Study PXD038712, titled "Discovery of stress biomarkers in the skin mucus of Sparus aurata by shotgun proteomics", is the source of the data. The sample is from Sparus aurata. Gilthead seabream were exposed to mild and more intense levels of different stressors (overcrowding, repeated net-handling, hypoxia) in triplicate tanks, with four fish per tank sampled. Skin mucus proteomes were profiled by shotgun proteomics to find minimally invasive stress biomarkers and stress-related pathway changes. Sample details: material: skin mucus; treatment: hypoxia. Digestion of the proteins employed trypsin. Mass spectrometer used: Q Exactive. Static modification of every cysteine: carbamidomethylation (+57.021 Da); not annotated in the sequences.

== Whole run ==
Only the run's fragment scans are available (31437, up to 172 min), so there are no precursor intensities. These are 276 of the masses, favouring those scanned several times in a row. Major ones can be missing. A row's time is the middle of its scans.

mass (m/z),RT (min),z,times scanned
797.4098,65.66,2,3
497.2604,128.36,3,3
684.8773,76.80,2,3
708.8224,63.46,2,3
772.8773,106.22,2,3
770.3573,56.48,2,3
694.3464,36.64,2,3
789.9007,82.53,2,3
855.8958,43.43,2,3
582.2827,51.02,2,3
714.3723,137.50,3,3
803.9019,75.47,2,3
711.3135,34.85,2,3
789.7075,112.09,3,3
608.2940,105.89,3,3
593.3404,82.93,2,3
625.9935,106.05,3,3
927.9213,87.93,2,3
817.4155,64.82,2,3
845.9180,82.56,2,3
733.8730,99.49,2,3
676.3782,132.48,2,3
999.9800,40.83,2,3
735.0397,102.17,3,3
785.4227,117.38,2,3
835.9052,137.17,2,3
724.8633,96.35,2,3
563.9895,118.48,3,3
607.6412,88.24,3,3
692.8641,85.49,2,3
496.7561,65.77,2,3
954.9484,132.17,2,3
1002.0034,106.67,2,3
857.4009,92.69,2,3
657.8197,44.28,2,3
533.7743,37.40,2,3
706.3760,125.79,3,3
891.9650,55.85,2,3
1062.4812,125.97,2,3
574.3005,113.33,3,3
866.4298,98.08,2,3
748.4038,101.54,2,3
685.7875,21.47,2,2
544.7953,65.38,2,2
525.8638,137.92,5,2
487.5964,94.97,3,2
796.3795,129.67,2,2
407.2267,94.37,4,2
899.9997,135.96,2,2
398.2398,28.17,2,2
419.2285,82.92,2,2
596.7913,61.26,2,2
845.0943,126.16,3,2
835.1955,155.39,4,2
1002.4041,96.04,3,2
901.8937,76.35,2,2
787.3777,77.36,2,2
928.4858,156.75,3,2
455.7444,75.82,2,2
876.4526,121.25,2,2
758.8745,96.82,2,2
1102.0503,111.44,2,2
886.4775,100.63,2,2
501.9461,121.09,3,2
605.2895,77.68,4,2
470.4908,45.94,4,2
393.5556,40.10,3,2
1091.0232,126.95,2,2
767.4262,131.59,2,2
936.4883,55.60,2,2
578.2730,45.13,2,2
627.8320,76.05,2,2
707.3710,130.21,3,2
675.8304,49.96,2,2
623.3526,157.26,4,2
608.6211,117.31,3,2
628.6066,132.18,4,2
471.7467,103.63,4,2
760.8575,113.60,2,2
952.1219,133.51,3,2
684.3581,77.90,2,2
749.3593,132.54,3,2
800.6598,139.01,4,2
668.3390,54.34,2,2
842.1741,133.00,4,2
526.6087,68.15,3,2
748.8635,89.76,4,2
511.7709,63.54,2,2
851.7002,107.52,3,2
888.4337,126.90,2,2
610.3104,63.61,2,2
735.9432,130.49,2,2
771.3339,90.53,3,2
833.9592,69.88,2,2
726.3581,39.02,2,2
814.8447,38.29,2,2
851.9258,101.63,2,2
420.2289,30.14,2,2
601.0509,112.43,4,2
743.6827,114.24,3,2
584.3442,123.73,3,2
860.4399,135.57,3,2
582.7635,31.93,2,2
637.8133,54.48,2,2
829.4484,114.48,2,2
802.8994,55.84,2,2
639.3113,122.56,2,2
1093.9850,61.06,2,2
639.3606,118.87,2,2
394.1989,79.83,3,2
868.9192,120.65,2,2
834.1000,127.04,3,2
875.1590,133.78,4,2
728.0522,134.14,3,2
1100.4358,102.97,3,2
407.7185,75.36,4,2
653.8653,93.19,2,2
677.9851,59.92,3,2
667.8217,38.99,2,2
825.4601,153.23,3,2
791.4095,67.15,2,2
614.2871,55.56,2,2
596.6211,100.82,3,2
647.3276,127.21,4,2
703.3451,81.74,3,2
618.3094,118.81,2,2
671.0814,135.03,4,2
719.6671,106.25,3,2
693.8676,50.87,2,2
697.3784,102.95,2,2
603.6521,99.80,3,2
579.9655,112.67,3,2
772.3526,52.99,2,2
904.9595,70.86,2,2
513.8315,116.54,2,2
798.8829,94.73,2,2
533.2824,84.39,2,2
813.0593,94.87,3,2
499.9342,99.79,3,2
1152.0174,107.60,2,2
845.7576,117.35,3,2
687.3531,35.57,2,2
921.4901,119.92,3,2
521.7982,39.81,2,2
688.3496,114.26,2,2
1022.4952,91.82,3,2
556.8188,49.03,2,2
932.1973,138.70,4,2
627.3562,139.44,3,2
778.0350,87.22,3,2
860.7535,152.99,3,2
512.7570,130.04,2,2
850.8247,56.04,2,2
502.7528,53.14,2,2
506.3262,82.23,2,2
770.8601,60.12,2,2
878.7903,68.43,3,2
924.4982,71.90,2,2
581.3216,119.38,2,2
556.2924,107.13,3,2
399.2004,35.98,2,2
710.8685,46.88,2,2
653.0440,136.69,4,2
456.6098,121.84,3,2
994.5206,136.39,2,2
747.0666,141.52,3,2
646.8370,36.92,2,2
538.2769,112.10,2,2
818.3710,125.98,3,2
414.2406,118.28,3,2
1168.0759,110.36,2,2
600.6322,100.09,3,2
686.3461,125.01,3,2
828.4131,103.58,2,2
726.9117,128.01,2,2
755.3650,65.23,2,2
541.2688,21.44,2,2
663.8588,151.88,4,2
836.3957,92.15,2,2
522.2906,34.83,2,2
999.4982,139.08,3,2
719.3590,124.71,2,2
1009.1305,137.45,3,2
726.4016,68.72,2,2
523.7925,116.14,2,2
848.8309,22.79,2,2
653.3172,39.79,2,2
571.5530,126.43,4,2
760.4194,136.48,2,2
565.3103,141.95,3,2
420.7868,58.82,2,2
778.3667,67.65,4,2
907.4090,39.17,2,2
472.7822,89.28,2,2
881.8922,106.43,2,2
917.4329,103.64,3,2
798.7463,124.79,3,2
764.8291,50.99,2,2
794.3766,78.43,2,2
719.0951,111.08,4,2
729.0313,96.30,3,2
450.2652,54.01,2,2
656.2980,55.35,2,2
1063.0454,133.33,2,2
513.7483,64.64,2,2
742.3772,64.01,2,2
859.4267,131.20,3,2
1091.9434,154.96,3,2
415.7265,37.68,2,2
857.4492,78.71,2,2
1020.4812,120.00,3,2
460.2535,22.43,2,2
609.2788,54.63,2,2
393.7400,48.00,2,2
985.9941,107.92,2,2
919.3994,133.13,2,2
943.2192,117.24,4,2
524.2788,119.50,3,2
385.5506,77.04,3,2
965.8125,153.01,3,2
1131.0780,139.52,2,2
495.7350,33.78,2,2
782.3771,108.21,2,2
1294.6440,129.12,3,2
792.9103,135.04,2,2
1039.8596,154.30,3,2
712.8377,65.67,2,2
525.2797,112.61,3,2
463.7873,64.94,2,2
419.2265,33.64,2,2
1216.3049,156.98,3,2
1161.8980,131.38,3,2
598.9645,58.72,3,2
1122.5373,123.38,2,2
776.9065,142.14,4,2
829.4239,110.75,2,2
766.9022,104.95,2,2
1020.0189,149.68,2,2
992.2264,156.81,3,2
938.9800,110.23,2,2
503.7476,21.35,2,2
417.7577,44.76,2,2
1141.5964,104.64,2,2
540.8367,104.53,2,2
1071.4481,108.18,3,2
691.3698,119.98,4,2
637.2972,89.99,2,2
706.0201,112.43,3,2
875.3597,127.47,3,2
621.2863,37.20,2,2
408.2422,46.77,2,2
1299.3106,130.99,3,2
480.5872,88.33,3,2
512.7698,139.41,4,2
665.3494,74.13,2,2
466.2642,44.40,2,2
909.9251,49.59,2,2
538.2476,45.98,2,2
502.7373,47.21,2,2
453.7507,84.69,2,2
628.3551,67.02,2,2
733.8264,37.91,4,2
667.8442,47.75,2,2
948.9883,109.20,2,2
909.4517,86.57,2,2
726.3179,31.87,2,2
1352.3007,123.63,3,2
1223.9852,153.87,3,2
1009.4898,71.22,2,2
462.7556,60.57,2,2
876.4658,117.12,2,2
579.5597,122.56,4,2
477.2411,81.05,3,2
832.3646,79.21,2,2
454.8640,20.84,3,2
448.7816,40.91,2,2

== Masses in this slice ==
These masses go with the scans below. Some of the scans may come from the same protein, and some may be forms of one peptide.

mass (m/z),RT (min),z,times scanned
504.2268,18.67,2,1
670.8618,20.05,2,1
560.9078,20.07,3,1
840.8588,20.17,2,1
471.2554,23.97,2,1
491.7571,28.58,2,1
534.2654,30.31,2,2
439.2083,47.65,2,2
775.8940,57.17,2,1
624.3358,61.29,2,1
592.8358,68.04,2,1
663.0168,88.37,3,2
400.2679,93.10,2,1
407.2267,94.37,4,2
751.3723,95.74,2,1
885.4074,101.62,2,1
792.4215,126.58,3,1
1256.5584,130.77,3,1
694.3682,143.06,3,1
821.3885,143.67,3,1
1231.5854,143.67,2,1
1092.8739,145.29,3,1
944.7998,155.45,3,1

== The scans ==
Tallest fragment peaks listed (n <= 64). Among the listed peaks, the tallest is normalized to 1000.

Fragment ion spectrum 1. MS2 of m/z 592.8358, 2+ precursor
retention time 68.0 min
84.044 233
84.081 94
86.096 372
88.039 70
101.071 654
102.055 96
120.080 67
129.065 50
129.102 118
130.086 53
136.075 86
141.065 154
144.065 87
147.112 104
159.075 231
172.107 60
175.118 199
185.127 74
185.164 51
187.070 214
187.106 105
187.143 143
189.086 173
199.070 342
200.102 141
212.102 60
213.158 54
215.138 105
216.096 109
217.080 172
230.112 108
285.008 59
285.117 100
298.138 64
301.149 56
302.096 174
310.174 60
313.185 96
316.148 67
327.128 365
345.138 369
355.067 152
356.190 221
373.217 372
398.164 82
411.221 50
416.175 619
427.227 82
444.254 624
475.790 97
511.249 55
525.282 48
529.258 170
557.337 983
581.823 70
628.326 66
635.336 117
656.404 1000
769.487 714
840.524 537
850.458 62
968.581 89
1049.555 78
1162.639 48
Annotated peaks:
imm Q-NH3	84.044
imm L/I	86.096
a1	88.039
imm Q	101.071
internal QA-CO	172.107
y1	175.118
internal AL	185.127
internal LV-CO	185.164
a2	189.086
b2-H2O	199.070
internal QA	200.102
internal TQ-H2O	212.102
internal LV	213.158
b2	217.080
internal TQ	230.112
internal TQA	301.149
internal QAL	313.185
b3-H2O	327.128
b3	345.138
y3-NH3	356.190
y3	373.217
b4-H2O	398.164
b4	416.175
y4-NH3	427.227
y4	444.254
y9-H2O++	475.790
b5-H2O	511.249
b5	529.258
y5	557.337
b6	628.326
y6	656.404
y7	769.487
y8	840.524
y9	968.581
Best match: DTQALVLAPTR
Assignment confidence: 99%
From: RNA helicase (LOC115589498, A0A671XKQ0)

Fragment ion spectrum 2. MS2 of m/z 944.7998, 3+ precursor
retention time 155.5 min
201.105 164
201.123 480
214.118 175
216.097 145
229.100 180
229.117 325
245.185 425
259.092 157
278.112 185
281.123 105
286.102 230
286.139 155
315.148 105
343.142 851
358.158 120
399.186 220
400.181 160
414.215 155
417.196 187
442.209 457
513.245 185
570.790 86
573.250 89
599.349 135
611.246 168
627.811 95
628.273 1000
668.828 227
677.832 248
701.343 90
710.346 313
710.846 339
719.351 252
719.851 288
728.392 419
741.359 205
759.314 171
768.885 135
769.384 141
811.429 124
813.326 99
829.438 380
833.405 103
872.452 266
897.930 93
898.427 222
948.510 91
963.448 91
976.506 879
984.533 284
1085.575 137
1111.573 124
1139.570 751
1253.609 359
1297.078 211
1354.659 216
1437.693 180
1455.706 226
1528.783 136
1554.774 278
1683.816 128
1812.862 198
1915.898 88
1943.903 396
Annotated peaks:
internal PM-CO	201.105
internal TV	201.123
internal NV	214.118
internal NT	216.097
internal PM	229.100
internal DI	229.117
y2	245.185
internal EE	259.092
internal YN	278.112
internal VAD	286.139
internal PMN	343.142
internal DIE	358.158
internal NVAD	400.181
internal PMNV	442.209
internal PMNVA	513.245
b5	599.349
internal PMNVAD	628.273
b11-H2O++	668.828
b11++	677.832
b12-H2O++	719.351
b12-H2O++ isotope	719.851
b6	728.392
b13-H2O++	768.885
b13-NH3++	769.384
b7-H2O	811.429
b7	829.438
b14-H2O++	833.405
y8	872.452
b15-H2O++	897.930
b15-NH3++	898.427
a8	948.510
b8	976.506
a9	1111.573
b9	1139.570
b10	1253.609
b11	1354.659
b12-H2O	1437.693
b12	1455.706
b13	1554.774
b14	1683.816
b15	1812.862
Best match: TLRDIETFYNTTVEEM[+15.9949]PMNVADLL as its M+1 isotope
Assignment confidence: 80%
Could also be: TLRDIETFYNTTVEEMPM[+15.9949]NVADLL as its M+1 isotope, 10%
From: RNA helicase (LOC115589498, A0A671XKQ0)

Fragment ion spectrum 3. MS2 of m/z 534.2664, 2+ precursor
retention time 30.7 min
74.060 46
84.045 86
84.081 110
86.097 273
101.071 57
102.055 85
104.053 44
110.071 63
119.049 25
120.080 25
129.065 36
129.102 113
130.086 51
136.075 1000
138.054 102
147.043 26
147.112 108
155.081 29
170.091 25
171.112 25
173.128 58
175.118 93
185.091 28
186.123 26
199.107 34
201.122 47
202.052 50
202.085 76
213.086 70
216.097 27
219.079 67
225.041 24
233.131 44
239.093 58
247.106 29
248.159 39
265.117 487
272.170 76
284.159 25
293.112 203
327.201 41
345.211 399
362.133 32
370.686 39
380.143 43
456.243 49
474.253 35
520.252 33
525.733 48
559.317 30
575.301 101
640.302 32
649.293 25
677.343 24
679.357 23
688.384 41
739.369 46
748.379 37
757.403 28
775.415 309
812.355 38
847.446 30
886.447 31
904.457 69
Annotated peaks:
imm T	74.060
imm E-H2O	84.045
imm K-NH3	84.081
imm L/I	86.097
imm E	102.055
y1-H2O	129.102
y1-NH3	130.086
imm Y	136.075
y1	147.112
internal PT-CO	171.112
internal SL-CO	173.128
internal PT	199.107
internal SL	201.122
y2	248.159
a2	265.117
b2	293.112
y3-H2O	327.201
y3	345.211
b3-H2O	362.133
b3	380.143
y4-H2O	456.243
y4	474.253
y5	575.301
y6	688.384
y7-H2O	757.403
y7	775.415
y8-H2O	886.447
y8	904.457
Best match: YESLTEPTK
Assignment confidence: 99%
From: Heat shock protein 90, alpha (cytosolic), class B member 1 (HSP90AB1, A0A671UEE4)

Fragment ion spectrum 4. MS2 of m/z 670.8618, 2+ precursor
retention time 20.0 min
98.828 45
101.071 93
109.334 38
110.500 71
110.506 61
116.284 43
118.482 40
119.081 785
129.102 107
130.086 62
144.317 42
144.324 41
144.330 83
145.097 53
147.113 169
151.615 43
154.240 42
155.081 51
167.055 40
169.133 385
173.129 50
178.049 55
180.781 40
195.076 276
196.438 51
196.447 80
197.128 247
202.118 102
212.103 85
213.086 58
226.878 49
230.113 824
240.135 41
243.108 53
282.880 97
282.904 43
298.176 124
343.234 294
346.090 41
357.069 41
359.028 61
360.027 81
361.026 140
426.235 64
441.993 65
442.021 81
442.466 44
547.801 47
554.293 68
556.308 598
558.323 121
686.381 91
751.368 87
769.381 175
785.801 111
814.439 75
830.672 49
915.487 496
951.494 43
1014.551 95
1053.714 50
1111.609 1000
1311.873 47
Annotated peaks:
imm Q	101.071
y1-H2O	129.102
y1-NH3	130.086
y1	147.113
internal PV-CO	169.133
internal PV	197.128
a2	202.118
b2-H2O	212.103
b2-NH3	213.086
b2	230.113
internal PVT	298.176
y3	343.234
b4	426.235
internal PVTQQ	554.293
y10++	556.308
y5	558.323
y6	686.381
y7	814.439
y8	915.487
y9	1014.551
y10	1111.609
Best match: TQPVTQQSQPVK
Assignment confidence: 99%
From: Zinc finger protein 830 (ZNF830, A0A671VVM5)

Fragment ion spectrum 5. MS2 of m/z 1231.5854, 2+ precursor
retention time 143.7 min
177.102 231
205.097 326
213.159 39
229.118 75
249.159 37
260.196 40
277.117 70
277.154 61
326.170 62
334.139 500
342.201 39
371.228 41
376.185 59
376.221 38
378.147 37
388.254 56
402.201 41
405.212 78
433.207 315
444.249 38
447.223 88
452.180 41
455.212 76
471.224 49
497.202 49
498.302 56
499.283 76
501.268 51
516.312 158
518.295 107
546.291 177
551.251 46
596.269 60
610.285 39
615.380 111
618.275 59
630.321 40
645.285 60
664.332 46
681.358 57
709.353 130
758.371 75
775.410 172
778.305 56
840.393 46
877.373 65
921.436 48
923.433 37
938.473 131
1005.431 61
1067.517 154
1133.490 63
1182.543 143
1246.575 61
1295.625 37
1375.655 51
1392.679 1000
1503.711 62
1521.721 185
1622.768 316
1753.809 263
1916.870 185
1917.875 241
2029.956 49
Annotated peaks:
a2	177.102
b2	205.097
internal VL	213.159
internal EV	229.118
internal LY-CO	249.159
y2	260.196
internal FE	277.117
internal LY	277.154
internal PID	326.170
b3	334.139
internal EVL	342.201
y3-NH3	371.228
internal FEV	376.185
internal VLY	376.221
y3	388.254
a4	405.212
b4	433.207
internal EPID	455.212
y4-H2O	498.302
y4-NH3	499.283
y4	516.312
a5	518.295
b5	546.291
y5	615.380
internal PIDEY	618.275
a6	681.358
b6	709.353
y6	775.410
internal PIDEYC	778.305
b7	840.393
b8-H2O	923.433
y7	938.473
y8	1067.517
y9	1182.543
y10	1295.625
y11-NH3	1375.655
y11	1392.679
y12-H2O	1503.711
y12	1521.721
y13	1622.768
y14	1753.809
y15	1916.870
y15 isotope	1917.875
y16	2029.956
Best match: GFEVLYMTEPIDEYCVQQLK
Assignment confidence: 99%
From: Heat shock protein 90, alpha (cytosolic), class B member 1 (HSP90AB1, A0A671UEE4)

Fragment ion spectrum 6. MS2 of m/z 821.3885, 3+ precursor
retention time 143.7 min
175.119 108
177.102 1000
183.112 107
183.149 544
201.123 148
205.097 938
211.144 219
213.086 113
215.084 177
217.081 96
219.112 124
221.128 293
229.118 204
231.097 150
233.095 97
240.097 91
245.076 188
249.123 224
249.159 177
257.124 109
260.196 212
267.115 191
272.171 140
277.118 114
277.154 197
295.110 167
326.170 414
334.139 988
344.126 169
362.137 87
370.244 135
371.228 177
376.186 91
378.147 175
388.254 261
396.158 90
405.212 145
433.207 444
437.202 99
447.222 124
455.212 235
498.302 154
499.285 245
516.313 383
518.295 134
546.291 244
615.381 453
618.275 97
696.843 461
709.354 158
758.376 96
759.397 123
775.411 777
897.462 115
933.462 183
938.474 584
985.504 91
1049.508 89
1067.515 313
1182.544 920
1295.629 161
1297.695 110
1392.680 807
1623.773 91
Same neutral mass as scan 5, at another charge and at about the same time. The peaks in common include scan 5's y4, y5, y6, y7, y8, y9, y10 and y11.
Annotated peaks:
a2	177.102
internal PI-CO	183.149
internal EV-CO	201.123
b2	205.097
internal PI	211.144
internal TE-H2O	213.086
internal MT-H2O	215.084
internal DE-CO	217.081
internal EV	229.118
internal TE	231.097
internal MT	233.095
internal DE	245.076
internal FE-CO	249.123
internal LY-CO	249.159
internal QQ	257.124
y2	260.196
internal YM-CO	267.115
internal FE	277.118
internal LY	277.154
internal YM	295.110
internal PID	326.170
b3	334.139
internal MTE-H2O	344.126
internal MTE	362.137
y3-H2O	370.244
y3-NH3	371.228
internal FEV	376.186
internal YMT-H2O	378.147
y3	388.254
internal YMT	396.158
a4	405.212
b4	433.207
internal EPID	455.212
y4-H2O	498.302
y4-NH3	499.285
y4	516.313
a5	518.295
b5	546.291
y5	615.381
internal PIDEY	618.275
y11++	696.843
b6	709.354
y6	775.411
y7	938.474
y8-H2O	1049.508
y8	1067.515
y9	1182.544
y10	1295.629
y11	1392.680
Best match: GFEVLYMTEPIDEYCVQQLK
Assignment confidence: 99%
From: Heat shock protein 90, alpha (cytosolic), class B member 1 (HSP90AB1, A0A671UEE4)

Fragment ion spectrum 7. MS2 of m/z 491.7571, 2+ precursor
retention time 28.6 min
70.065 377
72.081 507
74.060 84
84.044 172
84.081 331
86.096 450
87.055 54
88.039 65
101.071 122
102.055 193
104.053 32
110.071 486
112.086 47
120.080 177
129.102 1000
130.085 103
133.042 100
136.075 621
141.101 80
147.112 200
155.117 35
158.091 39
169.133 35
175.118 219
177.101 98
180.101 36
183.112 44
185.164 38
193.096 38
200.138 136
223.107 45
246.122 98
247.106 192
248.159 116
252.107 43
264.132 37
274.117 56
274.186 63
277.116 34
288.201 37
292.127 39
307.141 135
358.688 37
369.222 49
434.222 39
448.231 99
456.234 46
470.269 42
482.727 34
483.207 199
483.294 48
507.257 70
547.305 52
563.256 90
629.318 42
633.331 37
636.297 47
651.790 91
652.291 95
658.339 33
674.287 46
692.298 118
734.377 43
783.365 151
Annotated peaks:
imm E-H2O	84.044
imm K-NH3	84.081
imm L/I	86.096
imm E	102.055
imm F	120.080
y1-H2O	129.102
y1-NH3	130.085
imm C(cam)	133.042
y1	147.112
b2-NH3	183.112
b2	200.138
y2	307.141
y7++	456.234
y4	507.257
y5	636.297
y6	783.365
Best match: AKFESLCK
Assignment confidence: 99%
From: Heat shock protein 90, alpha (cytosolic), class B member 1 (HSP90AB1, A0A671UEE4)

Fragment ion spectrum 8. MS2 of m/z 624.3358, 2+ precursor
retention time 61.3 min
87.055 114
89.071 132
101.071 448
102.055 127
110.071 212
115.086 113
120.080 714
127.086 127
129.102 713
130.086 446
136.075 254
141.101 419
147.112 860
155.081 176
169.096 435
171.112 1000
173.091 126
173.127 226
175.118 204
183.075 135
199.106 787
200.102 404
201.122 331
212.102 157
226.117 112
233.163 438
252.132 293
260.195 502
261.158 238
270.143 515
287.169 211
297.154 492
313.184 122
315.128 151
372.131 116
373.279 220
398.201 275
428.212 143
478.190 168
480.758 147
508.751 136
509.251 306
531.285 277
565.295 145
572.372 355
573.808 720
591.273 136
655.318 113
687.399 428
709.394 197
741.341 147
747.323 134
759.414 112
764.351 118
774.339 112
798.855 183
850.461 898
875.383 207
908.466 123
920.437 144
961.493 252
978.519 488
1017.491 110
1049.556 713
Annotated peaks:
imm Q	101.071
y1-H2O	129.102
y1-NH3	130.086
imm Y	136.075
internal PA-CO	141.101
y1	147.112
internal PA	169.096
a2	171.112
b2	199.106
internal AQ	200.102
b3-H2O	252.132
y2	260.195
b3	270.143
internal PAQ	297.154
internal AQL	313.184
internal DAQ	315.128
y3	373.279
b4	398.201
internal DAQL	428.212
internal AQYD	478.190
y8-H2O++	480.758
y10-NH3++	565.295
y5	572.372
y10++	573.808
y6	687.399
b7	747.323
y7	850.461
b8	875.383
y8-NH3	961.493
y8	978.519
y9	1049.556
Best match: TPAQYDAQLLK
Assignment confidence: 99%
From: Annexin (ANXA1, A0A671W6F6)

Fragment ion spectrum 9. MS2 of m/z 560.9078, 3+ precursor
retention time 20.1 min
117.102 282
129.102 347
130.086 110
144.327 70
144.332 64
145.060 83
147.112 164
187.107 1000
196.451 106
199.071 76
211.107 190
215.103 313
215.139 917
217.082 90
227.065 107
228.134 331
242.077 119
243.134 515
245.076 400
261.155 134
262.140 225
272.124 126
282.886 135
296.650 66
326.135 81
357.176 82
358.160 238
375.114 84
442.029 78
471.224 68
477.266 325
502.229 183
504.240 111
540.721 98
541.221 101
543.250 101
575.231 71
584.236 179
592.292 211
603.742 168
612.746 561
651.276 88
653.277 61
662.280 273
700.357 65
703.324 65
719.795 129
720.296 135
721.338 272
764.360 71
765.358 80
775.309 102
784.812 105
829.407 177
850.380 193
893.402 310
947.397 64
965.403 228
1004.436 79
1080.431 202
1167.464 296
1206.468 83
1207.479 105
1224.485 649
Annotated peaks:
y1-H2O	129.102
y1-NH3	130.086
internal GS	145.060
y1	147.112
y3-NH3++	187.107
internal DV	215.103
a2	215.139
internal ED-CO	217.082
internal ED-H2O	227.065
b2	243.134
internal ED	245.076
y2	262.140
internal DVG	272.124
y5++	296.650
b3	358.160
internal GSDD	375.114
y4	477.266
y9++	540.721
y9++ isotope	541.221
y10-H2O++	575.231
y10++	584.236
y5	592.292
y11-H2O++	603.742
y11++	612.746
y12-H2O++	653.277
y12++	662.280
y6-H2O	703.324
y13++	719.795
y13++ isotope	720.296
y6	721.338
y14-H2O++	775.309
y7	850.380
y8-H2O	947.397
y8	965.403
y9	1080.431
y10	1167.464
y11-H2O	1206.468
y11-H2O isotope	1207.479
y11	1224.485
Best match: IEDVGSDDEEDSKDK
Assignment confidence: 99%
From: Heat shock protein 90, alpha (cytosolic), class B member 1 (HSP90AB1, A0A671UEE4)
Likely co-fragmented peptide: VQELM[+15.9949]NENK, 2+, precursor 560.77. Ions: b2 228.134, y2 261.155, b3 357.176, y4 504.240, y5 651.276, y6 764.360, y7 893.402

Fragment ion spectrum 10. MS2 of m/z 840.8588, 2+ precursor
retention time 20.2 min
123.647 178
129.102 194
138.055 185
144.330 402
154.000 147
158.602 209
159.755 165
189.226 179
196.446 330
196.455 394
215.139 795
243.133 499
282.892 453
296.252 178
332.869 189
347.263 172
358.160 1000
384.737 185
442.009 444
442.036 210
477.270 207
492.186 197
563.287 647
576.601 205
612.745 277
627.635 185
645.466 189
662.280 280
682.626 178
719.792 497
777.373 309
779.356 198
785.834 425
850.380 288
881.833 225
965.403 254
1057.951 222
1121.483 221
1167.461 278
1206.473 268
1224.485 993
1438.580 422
The same neutral mass as scan 9, at another charge and at about the same time. The peaks in common include scan 9's y4, y7, y8, y10, y11, y11++, y12++ and y13++.
Annotated peaks:
y1-H2O	129.102
a2	215.139
b2	243.133
b3	358.160
y4	477.270
y11++	612.745
y12++	662.280
y13++	719.792
y7	850.380
y8	965.403
y10	1167.461
y11-H2O	1206.473
y11	1224.485
y13	1438.580
Best match: IEDVGSDDEEDSKDK
Assignment confidence: 99%
From: Heat shock protein 90, alpha (cytosolic), class B member 1 (HSP90AB1, A0A671UEE4)

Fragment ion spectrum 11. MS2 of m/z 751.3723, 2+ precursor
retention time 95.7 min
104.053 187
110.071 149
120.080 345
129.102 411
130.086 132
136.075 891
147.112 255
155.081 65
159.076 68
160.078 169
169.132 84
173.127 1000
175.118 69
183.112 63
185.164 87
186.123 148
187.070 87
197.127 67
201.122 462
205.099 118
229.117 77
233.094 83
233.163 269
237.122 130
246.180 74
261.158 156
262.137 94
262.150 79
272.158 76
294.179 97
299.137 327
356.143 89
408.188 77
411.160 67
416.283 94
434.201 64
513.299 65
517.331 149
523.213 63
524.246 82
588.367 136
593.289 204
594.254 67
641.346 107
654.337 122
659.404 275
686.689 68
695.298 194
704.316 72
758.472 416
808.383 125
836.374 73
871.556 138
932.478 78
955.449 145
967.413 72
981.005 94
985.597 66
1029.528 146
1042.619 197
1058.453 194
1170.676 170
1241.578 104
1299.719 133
Annotated peaks:
imm F	120.080
y1-H2O	129.102
y1-NH3	130.086
y1	147.112
a2	233.163
b2	261.158
y3	408.188
y4	523.213
y5	594.254
y6	695.298
y7	808.383
y8	955.449
y11	1241.578
Best match: IFSAQFITADCTK
Assignment confidence: 99%
From: mRNA cap guanine-N(7) methyltransferase (RNMT, A0A671UHD5)
Likely co-fragmented peptide: TVEGAGNIVAATGLVK, 2+, precursor 750.42. Ions: b2 201.122, y2 246.180, y4 416.283, y5 517.331, y6 588.367, y7 659.404, y8 758.472, y9 871.556, y10 985.597, y11 1042.619, y13 1170.676, y14 1299.719

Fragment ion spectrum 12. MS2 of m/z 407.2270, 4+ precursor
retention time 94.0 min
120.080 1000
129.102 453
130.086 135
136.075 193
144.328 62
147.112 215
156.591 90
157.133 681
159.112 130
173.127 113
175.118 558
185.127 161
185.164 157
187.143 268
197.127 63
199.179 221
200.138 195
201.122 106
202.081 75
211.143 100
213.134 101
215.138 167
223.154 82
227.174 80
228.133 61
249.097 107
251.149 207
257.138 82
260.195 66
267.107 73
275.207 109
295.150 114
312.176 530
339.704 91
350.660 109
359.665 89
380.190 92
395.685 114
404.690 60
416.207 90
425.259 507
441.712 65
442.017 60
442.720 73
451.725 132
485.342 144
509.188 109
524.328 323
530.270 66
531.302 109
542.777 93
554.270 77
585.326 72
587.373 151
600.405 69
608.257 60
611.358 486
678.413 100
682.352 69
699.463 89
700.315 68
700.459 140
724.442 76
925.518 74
Annotated peaks:
y2++	156.591
a2	157.133
y1	175.118
b2	185.127
y3++	213.134
y2-NH3	295.150
y2	312.176
internal LEH	380.190
y3	425.259
b8-H2O++	442.720
b8++	451.725
y4	524.328
b10-H2O++	542.777
y5	611.358
y6	724.442
y8	925.518
Best match: ALEHLHSNLSVIHR
Assignment confidence: 99%
From: mitogen-activated protein kinase kinase (MAP2K6, A0A671YP90)

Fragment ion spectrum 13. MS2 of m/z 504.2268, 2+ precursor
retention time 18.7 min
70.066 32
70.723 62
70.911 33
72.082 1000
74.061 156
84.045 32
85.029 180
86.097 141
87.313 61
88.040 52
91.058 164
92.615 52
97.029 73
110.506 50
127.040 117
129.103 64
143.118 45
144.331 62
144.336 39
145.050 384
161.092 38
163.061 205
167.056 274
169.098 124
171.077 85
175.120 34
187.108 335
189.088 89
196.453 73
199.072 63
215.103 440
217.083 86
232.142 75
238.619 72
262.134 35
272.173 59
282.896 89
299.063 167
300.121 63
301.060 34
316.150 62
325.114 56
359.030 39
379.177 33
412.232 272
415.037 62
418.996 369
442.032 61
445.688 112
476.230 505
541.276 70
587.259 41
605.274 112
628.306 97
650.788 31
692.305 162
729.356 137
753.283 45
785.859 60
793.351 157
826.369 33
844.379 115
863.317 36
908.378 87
Annotated peaks:
imm P	70.066
imm V	72.082
imm T	74.061
imm E-H2O	84.045
imm D	88.040
internal TS-CO	161.092
internal TS-H2O	171.077
y1	175.120
a2	187.108
internal TS	189.088
internal DT-H2O	199.072
b2	215.103
internal DT	217.083
y2	232.142
y4++	238.619
b3	316.150
y3	379.177
y4-CH4SO	412.232
y8-H2O++	445.688
y4	476.230
y5-CH4SO	541.276
y5-H2O	587.259
y5	605.274
y6-CH4SO	628.306
y6	692.305
y7-CH4SO	729.356
y7	793.351
y8-CH4SO	844.379
y8	908.378
Best match: VDTSEPM[+15.9949]GR
Assignment confidence: 99%
From: a variant or close relative of Heat shock protein 90, alpha (cytosolic), class B member 1 (HSP90AB1, A0A671UEE4)

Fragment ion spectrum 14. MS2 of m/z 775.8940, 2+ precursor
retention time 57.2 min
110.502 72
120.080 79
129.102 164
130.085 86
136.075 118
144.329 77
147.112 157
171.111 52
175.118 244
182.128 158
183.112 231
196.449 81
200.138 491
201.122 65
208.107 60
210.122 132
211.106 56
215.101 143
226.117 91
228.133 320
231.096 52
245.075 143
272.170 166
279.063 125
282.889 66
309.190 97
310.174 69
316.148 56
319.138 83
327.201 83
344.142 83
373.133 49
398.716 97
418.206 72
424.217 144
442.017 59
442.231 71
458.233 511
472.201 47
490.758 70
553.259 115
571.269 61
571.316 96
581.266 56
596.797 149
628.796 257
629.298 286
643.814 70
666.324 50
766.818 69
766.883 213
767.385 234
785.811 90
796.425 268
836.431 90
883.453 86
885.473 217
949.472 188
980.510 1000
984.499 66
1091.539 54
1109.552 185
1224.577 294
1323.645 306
Annotated peaks:
y1	175.118
a2	200.138
b2-H2O	210.122
b2-NH3	211.106
internal VD	215.101
internal PQ	226.117
b2	228.133
internal DE	245.075
b3-H2O	309.190
b3-NH3	310.174
b3	327.201
internal VDE	344.142
y7++	398.716
b4-H2O	424.217
b4	442.231
y4	458.233
y9++	490.758
b5-H2O	553.259
b5	571.269
y5	571.316
precursor-H2O++	766.883
precursor-H2O++ isotope	767.385
y7	796.425
y8	883.453
y9	980.510
y10-H2O	1091.539
y10	1109.552
y11	1224.577
y12	1323.645
Best match: QVVDEPSPQLPADR
Assignment confidence: 99%
From: mitogen-activated protein kinase kinase (MAP2K6, A0A671YP90)

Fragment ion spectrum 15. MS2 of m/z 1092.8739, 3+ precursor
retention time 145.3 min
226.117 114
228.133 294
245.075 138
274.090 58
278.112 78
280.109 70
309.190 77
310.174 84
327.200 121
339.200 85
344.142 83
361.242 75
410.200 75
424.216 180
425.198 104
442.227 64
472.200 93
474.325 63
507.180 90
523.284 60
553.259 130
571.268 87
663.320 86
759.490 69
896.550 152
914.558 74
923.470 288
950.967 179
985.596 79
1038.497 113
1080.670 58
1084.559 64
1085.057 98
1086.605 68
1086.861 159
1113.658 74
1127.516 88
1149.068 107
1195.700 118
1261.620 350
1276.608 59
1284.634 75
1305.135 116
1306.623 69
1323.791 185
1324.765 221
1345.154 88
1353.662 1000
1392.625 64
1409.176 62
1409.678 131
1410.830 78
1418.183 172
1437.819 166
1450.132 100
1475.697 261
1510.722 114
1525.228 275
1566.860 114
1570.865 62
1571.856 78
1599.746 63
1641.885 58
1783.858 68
Relative to scan 14, this peptide measures about 1725.83 Da heavier. Shared peaks include scan 14's b2, b3, b4 and b5. Shifted by that mass, divided by the ion's charge: that scan's y9++ to 1353.662 (y23++ here).
Annotated peaks:
internal PQ	226.117
b2	228.133
internal DE	245.075
b3-H2O	309.190
b3-NH3	310.174
b3	327.200
internal PQL	339.200
internal VDE	344.142
internal PSPQ	410.200
b4-H2O	424.216
b4-NH3	425.198
b4	442.227
internal PSPQL	523.284
b5-H2O	553.259
b5	571.268
y5	663.320
y7	923.470
y15++	950.967
y8	1038.497
precursor-H2O+++	1086.861
y19++	1149.068
y10	1284.634
y22++	1305.135
y23-NH3++	1345.154
y23++	1353.662
y24-H2O++	1409.176
y24-NH3++	1409.678
y24++	1418.183
y25++	1475.697
y12	1510.722
y26++	1525.228
Best match: QVVDEPSPQLPADRFSPEFVDFISQCLR
Assignment confidence: 90%
From: mitogen-activated protein kinase kinase (MAP2K6, A0A671YP90)
Likely co-fragmented peptide: LLEDDPHSALNAGQTAACSPIQAAELSLLLR, 3+, precursor 1092.23. Ions: y8 914.558, y9 985.596, y10 1113.658, b12 1276.608, y12 1323.791, y13 1410.830, y15 1641.885

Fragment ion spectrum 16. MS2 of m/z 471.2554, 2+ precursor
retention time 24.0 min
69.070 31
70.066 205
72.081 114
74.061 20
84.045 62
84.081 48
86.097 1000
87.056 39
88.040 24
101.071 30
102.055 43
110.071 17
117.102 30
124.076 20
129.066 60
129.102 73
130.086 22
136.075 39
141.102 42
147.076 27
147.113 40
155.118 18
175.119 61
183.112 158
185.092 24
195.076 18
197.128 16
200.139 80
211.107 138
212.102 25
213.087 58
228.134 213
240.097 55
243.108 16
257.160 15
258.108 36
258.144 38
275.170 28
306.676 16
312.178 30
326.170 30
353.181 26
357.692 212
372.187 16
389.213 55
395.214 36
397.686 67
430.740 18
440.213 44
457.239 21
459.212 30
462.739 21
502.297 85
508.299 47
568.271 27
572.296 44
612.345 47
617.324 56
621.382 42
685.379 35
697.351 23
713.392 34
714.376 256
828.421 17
Annotated peaks:
imm P	70.066
imm Q-NH3	84.045
imm K-NH3	84.081
imm L/I	86.097
imm N	87.056
imm D	88.040
imm Q	101.071
y1-H2O	129.102
y1-NH3	130.086
y1	147.113
internal PD-CO	185.092
a2	200.139
b2-NH3	211.107
internal NP	212.102
internal PD	213.087
b2	228.134
internal NQ	243.108
y2-H2O	257.160
y2-NH3	258.144
y2	275.170
internal PDL	326.170
y6++	357.692
y3-NH3	372.187
y3	389.213
b4	440.213
precursor-NH3++	462.739
y4	502.297
internal PDLNQ	568.271
y5	617.324
y6-NH3	697.351
y6	714.376
y7	828.421
Best match: INPDLNQK
Assignment confidence: 99%
From: mitogen-activated protein kinase kinase (MAP2K6, A0A671YP90)

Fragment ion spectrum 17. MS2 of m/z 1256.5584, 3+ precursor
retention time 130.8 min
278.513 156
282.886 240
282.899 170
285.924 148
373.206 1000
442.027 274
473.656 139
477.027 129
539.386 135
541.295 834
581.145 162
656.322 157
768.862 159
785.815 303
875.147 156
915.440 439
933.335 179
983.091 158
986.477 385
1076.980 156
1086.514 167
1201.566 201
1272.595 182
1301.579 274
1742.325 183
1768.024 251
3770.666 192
Annotated peaks:
y3	373.206
y5	541.295
y6	656.322
y9	915.440
y10	986.477
y12	1201.566
y13	1272.595
Best match: SAGLSLLAGVYDEDDDDGEENAEEASQAGTTDPAPEK as its M+1 isotope
Assignment confidence: 55%
From: Zinc finger protein 830 (ZNF830, A0A671VVM5), if the peptide is right

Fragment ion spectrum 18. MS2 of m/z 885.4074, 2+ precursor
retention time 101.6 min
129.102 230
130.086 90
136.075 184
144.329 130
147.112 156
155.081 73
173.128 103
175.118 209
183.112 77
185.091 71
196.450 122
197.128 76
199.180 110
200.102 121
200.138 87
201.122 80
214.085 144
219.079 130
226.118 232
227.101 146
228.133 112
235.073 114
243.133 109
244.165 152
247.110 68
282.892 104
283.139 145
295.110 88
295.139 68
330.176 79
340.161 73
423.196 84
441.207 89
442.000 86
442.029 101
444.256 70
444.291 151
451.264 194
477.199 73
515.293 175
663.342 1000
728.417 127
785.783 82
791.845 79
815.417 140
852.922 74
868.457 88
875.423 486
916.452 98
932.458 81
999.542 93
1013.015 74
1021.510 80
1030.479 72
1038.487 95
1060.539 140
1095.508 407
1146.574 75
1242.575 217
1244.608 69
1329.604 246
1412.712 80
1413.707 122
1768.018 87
Annotated peaks:
imm Y	136.075
y1	175.118
internal GPQ	283.139
b4-H2O	295.139
internal GGPQ	340.161
b5-H2O	423.196
b5	441.207
y3	451.264
y5	663.342
y7	875.423
y8	1038.487
y9	1095.508
y10	1242.575
y11	1329.604
Best match: TGGPQSFGYPDPDYLR
Assignment confidence: 99%
From: E3 ubiquitin-protein ligase (A0A671YDH1)

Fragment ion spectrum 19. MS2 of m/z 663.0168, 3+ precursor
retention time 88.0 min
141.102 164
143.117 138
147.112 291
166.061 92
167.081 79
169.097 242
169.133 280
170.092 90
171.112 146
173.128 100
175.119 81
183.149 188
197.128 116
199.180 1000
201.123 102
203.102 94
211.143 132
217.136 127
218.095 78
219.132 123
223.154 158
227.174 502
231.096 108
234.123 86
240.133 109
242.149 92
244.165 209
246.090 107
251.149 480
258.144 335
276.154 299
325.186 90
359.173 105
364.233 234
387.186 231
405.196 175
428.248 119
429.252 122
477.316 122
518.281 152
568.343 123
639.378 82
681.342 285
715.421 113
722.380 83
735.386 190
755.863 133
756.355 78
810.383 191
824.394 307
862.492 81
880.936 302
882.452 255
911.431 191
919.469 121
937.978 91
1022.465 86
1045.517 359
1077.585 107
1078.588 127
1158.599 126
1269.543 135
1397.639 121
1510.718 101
Annotated peaks:
y1	147.112
a2	199.180
y3++	203.102
internal LH-CO	223.154
b2	227.174
internal TE	231.096
internal LH	251.149
y2-H2O	258.144
y2	276.154
internal ILH	364.233
y3-H2O	387.186
y3	405.196
b4	477.316
y4	518.281
y5	681.342
b12++	735.386
y12++	755.863
y6	810.383
y13++	824.394
y14++	880.936
y7	911.431
y8-NH3	1022.465
y10	1269.543
y11	1397.639
y12	1510.718
Best match: IILHLKDDQTEYIEEK
Assignment confidence: 99%
From: Heat shock protein 90, alpha (cytosolic), class B member 1 (HSP90AB1, A0A671UEE4)

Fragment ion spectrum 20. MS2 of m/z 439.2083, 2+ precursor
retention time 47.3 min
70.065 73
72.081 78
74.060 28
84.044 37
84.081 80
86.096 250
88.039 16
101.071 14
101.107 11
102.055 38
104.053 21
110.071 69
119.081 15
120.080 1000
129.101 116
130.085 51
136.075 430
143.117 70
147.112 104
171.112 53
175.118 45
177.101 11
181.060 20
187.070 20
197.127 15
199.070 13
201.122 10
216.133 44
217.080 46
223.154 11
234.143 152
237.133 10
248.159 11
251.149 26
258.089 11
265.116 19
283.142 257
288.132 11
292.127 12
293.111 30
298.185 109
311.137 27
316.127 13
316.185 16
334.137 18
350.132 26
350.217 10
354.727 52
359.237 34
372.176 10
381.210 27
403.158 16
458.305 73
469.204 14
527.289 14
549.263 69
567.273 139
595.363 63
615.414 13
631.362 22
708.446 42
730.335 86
Annotated peaks:
imm E-H2O	84.044
imm K-NH3	84.081
imm K	101.107
imm E	102.055
imm F	120.080
y1-H2O	129.101
y1-NH3	130.085
imm Y	136.075
y1	147.112
internal EG	187.070
y2-H2O	216.133
y2	234.143
internal YE-CO	265.116
a2	283.142
internal GFS	292.127
internal YE	293.111
b2	311.137
internal EGF-H2O	316.127
internal EGF	334.137
internal YEG	350.132
y3	381.210
y5-H2O	549.263
y5	567.273
y6	730.335
Best match: FYEGFSK
Assignment confidence: 99%
From: Heat shock protein 90, alpha (cytosolic), class B member 1 (HSP90AB1, A0A671UEE4)
Likely co-fragmented peptide: AVLHVALR, 2+, precursor 439.78. Ions: b2 171.112, y1 175.118, y3 359.237, y4 458.305, y5 595.363, y6 708.446

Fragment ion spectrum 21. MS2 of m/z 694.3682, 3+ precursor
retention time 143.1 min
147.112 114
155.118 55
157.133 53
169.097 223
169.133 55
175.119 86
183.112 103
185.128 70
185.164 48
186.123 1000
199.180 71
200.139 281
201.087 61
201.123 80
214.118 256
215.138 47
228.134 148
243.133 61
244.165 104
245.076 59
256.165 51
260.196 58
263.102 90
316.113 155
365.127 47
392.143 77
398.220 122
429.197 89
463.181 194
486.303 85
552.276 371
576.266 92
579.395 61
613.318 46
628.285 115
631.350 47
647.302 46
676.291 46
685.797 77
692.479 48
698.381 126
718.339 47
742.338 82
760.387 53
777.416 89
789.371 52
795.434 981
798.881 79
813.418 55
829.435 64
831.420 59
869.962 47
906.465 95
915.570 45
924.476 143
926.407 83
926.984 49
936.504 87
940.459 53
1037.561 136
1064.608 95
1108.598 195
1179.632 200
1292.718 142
Annotated peaks:
y1	147.112
internal AI-CO	157.133
internal AI	185.128
a2	186.123
internal EA	201.087
b2	214.118
internal LE-CO	215.138
internal LE	243.133
y2	244.165
internal DE	245.076
internal LAA	256.165
internal FD	263.102
internal DEA	316.113
internal FDE	392.143
y7++	398.220
internal DEAI	429.197
internal FDEA	463.181
y4	486.303
internal PPDNK	552.276
b6	676.291
y6	698.381
y7-H2O	777.416
b7	789.371
y7	795.434
y8-H2O	906.465
y8	924.476
y9	1037.561
y10	1108.598
y11	1179.632
y12	1292.718
Best match: NVFDEAILAALEPPDNKPK
Assignment confidence: 99%
From: Cell division control protein 42 homolog (LOC115578553, A0A671TFR7)

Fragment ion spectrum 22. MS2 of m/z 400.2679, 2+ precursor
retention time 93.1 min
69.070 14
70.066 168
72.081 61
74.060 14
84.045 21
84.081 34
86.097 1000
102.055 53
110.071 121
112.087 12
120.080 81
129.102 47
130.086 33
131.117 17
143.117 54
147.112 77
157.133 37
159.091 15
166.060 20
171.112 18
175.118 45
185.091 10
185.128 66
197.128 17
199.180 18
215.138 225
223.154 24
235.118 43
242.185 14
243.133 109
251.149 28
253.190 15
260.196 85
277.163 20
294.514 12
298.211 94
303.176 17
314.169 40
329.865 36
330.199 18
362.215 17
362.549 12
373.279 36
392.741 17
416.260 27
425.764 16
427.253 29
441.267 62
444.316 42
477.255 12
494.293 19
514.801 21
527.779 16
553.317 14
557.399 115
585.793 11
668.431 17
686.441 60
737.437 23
Annotated peaks:
imm E-H2O	84.045
imm K-NH3	84.081
imm L/I	86.097
imm E	102.055
y1-H2O	129.102
y1-NH3	130.086
y1	147.112
internal LA-CO	157.133
internal LA	185.128
a2	215.138
y2-H2O	242.185
b2	243.133
y2	260.196
internal LAI	298.211
internal ELA	314.169
y3	373.279
b4	427.253
y4	444.316
y5	557.399
y6-H2O	668.431
y6	686.441
Best match: IELAILK
Assignment confidence: 98%
From: mitogen-activated protein kinase kinase (MAP2K6, A0A671YP90)

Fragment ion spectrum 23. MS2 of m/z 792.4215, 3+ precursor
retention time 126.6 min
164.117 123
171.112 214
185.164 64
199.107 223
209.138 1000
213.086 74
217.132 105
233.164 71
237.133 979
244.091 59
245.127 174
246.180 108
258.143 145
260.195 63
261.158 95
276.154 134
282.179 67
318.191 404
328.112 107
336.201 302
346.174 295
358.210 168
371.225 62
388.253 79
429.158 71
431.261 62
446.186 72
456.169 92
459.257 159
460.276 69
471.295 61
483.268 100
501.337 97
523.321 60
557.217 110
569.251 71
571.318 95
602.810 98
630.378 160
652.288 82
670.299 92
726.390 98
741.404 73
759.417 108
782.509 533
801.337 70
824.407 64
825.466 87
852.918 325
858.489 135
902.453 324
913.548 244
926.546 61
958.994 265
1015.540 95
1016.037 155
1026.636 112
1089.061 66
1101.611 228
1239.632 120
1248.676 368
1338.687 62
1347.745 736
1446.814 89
Annotated peaks:
a2	171.112
b2	199.107
y4-NH3++	237.133
y2-H2O	258.143
y2	276.154
b3	346.174
internal PFL	358.210
y3-H2O	371.225
a4	431.261
b4	459.257
internal PFLL	471.295
y10++	602.810
y14++	824.407
y15++	852.918
y16++	902.453
y17++	958.994
y18++	1015.540
y18++ isotope	1016.037
y19++	1089.061
Best match: TPFLLVGTQVDLREDSNTIEK
Assignment confidence: 90%
From: a variant or close relative of Cell division control protein 42 homolog (LOC115578553, A0A671TFR7)

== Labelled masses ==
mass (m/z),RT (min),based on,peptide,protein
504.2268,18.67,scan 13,VDTSEPM[+15.9949]GR,a variant or close relative of HSP90AB1
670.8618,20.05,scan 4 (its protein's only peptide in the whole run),TQPVTQQSQPVK,ZNF830 (rests on one peptide)
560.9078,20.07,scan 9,IEDVGSDDEEDSKDK,HSP90AB1
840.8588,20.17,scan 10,IEDVGSDDEEDSKDK,HSP90AB1
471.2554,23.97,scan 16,INPDLNQK,MAP2K6
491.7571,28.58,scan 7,AKFESLCK,HSP90AB1
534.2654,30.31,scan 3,YESLTEPTK,HSP90AB1
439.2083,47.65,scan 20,FYEGFSK,HSP90AB1
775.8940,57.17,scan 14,QVVDEPSPQLPADR,MAP2K6
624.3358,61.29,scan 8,TPAQYDAQLLK,ANXA1
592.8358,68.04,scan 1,DTQALVLAPTR,RNA helicase (A0A671XKQ0)
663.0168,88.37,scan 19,IILHLKDDQTEYIEEK,HSP90AB1
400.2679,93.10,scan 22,IELAILK,MAP2K6
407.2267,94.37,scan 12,ALEHLHSNLSVIHR,MAP2K6
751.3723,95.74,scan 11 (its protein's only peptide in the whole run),IFSAQFITADCTK,RNMT (rests on one peptide)
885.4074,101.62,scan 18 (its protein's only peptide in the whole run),TGGPQSFGYPDPDYLR,E3 ubiquitin-protein ligase (A0A671YDH1) (rests on one peptide)
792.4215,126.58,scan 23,TPFLLVGTQVDLREDSNTIEK,a variant or close relative of Cell division control protein 42 homolog (A0A671TFR7)
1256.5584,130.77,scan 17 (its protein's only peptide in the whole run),SAGLSLLAGVYDEDDDDGEENAEEASQAGTTDPAPEK as its M+1 isotope (uncertain),"ZNF830, if the peptide is right (rests on one peptide)"
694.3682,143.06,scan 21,NVFDEAILAALEPPDNKPK,Cell division control protein 42 homolog (A0A671TFR7)
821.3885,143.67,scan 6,GFEVLYMTEPIDEYCVQQLK,HSP90AB1
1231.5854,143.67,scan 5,GFEVLYMTEPIDEYCVQQLK,HSP90AB1
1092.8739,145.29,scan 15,QVVDEPSPQLPADRFSPEFVDFISQCLR,MAP2K6
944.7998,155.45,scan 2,TLRDIETFYNTTVEEM[+15.9949]PMNVADLL as its M+1 isotope (site uncertain),RNA helicase (A0A671XKQ0)

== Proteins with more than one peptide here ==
- Scans 1 and 2: 2 peptides of RNA helicase (LOC115589498, A0A671XKQ0). These scans cover residues 98-108 and 381-404 of its 404 residues.
- Scans 3, 5, 6, 7, 9, 10, 13, 19 and 20: 7 peptides of Heat shock protein 90, alpha (cytosolic), class B member 1 (HSP90AB1, A0A671UEE4) or of its close relatives.
- Scans 12, 14, 15, 16 and 22: 5 peptides of mitogen-activated protein kinase kinase (MAP2K6, A0A671YP90). These scans cover residues 167-180, 227-234, 250-256 and 271-298 of its 336 residues.
- Scans 21 and 23: 2 peptides of Cell division control protein 42 homolog (LOC115578553, A0A671TFR7) or of its close relatives.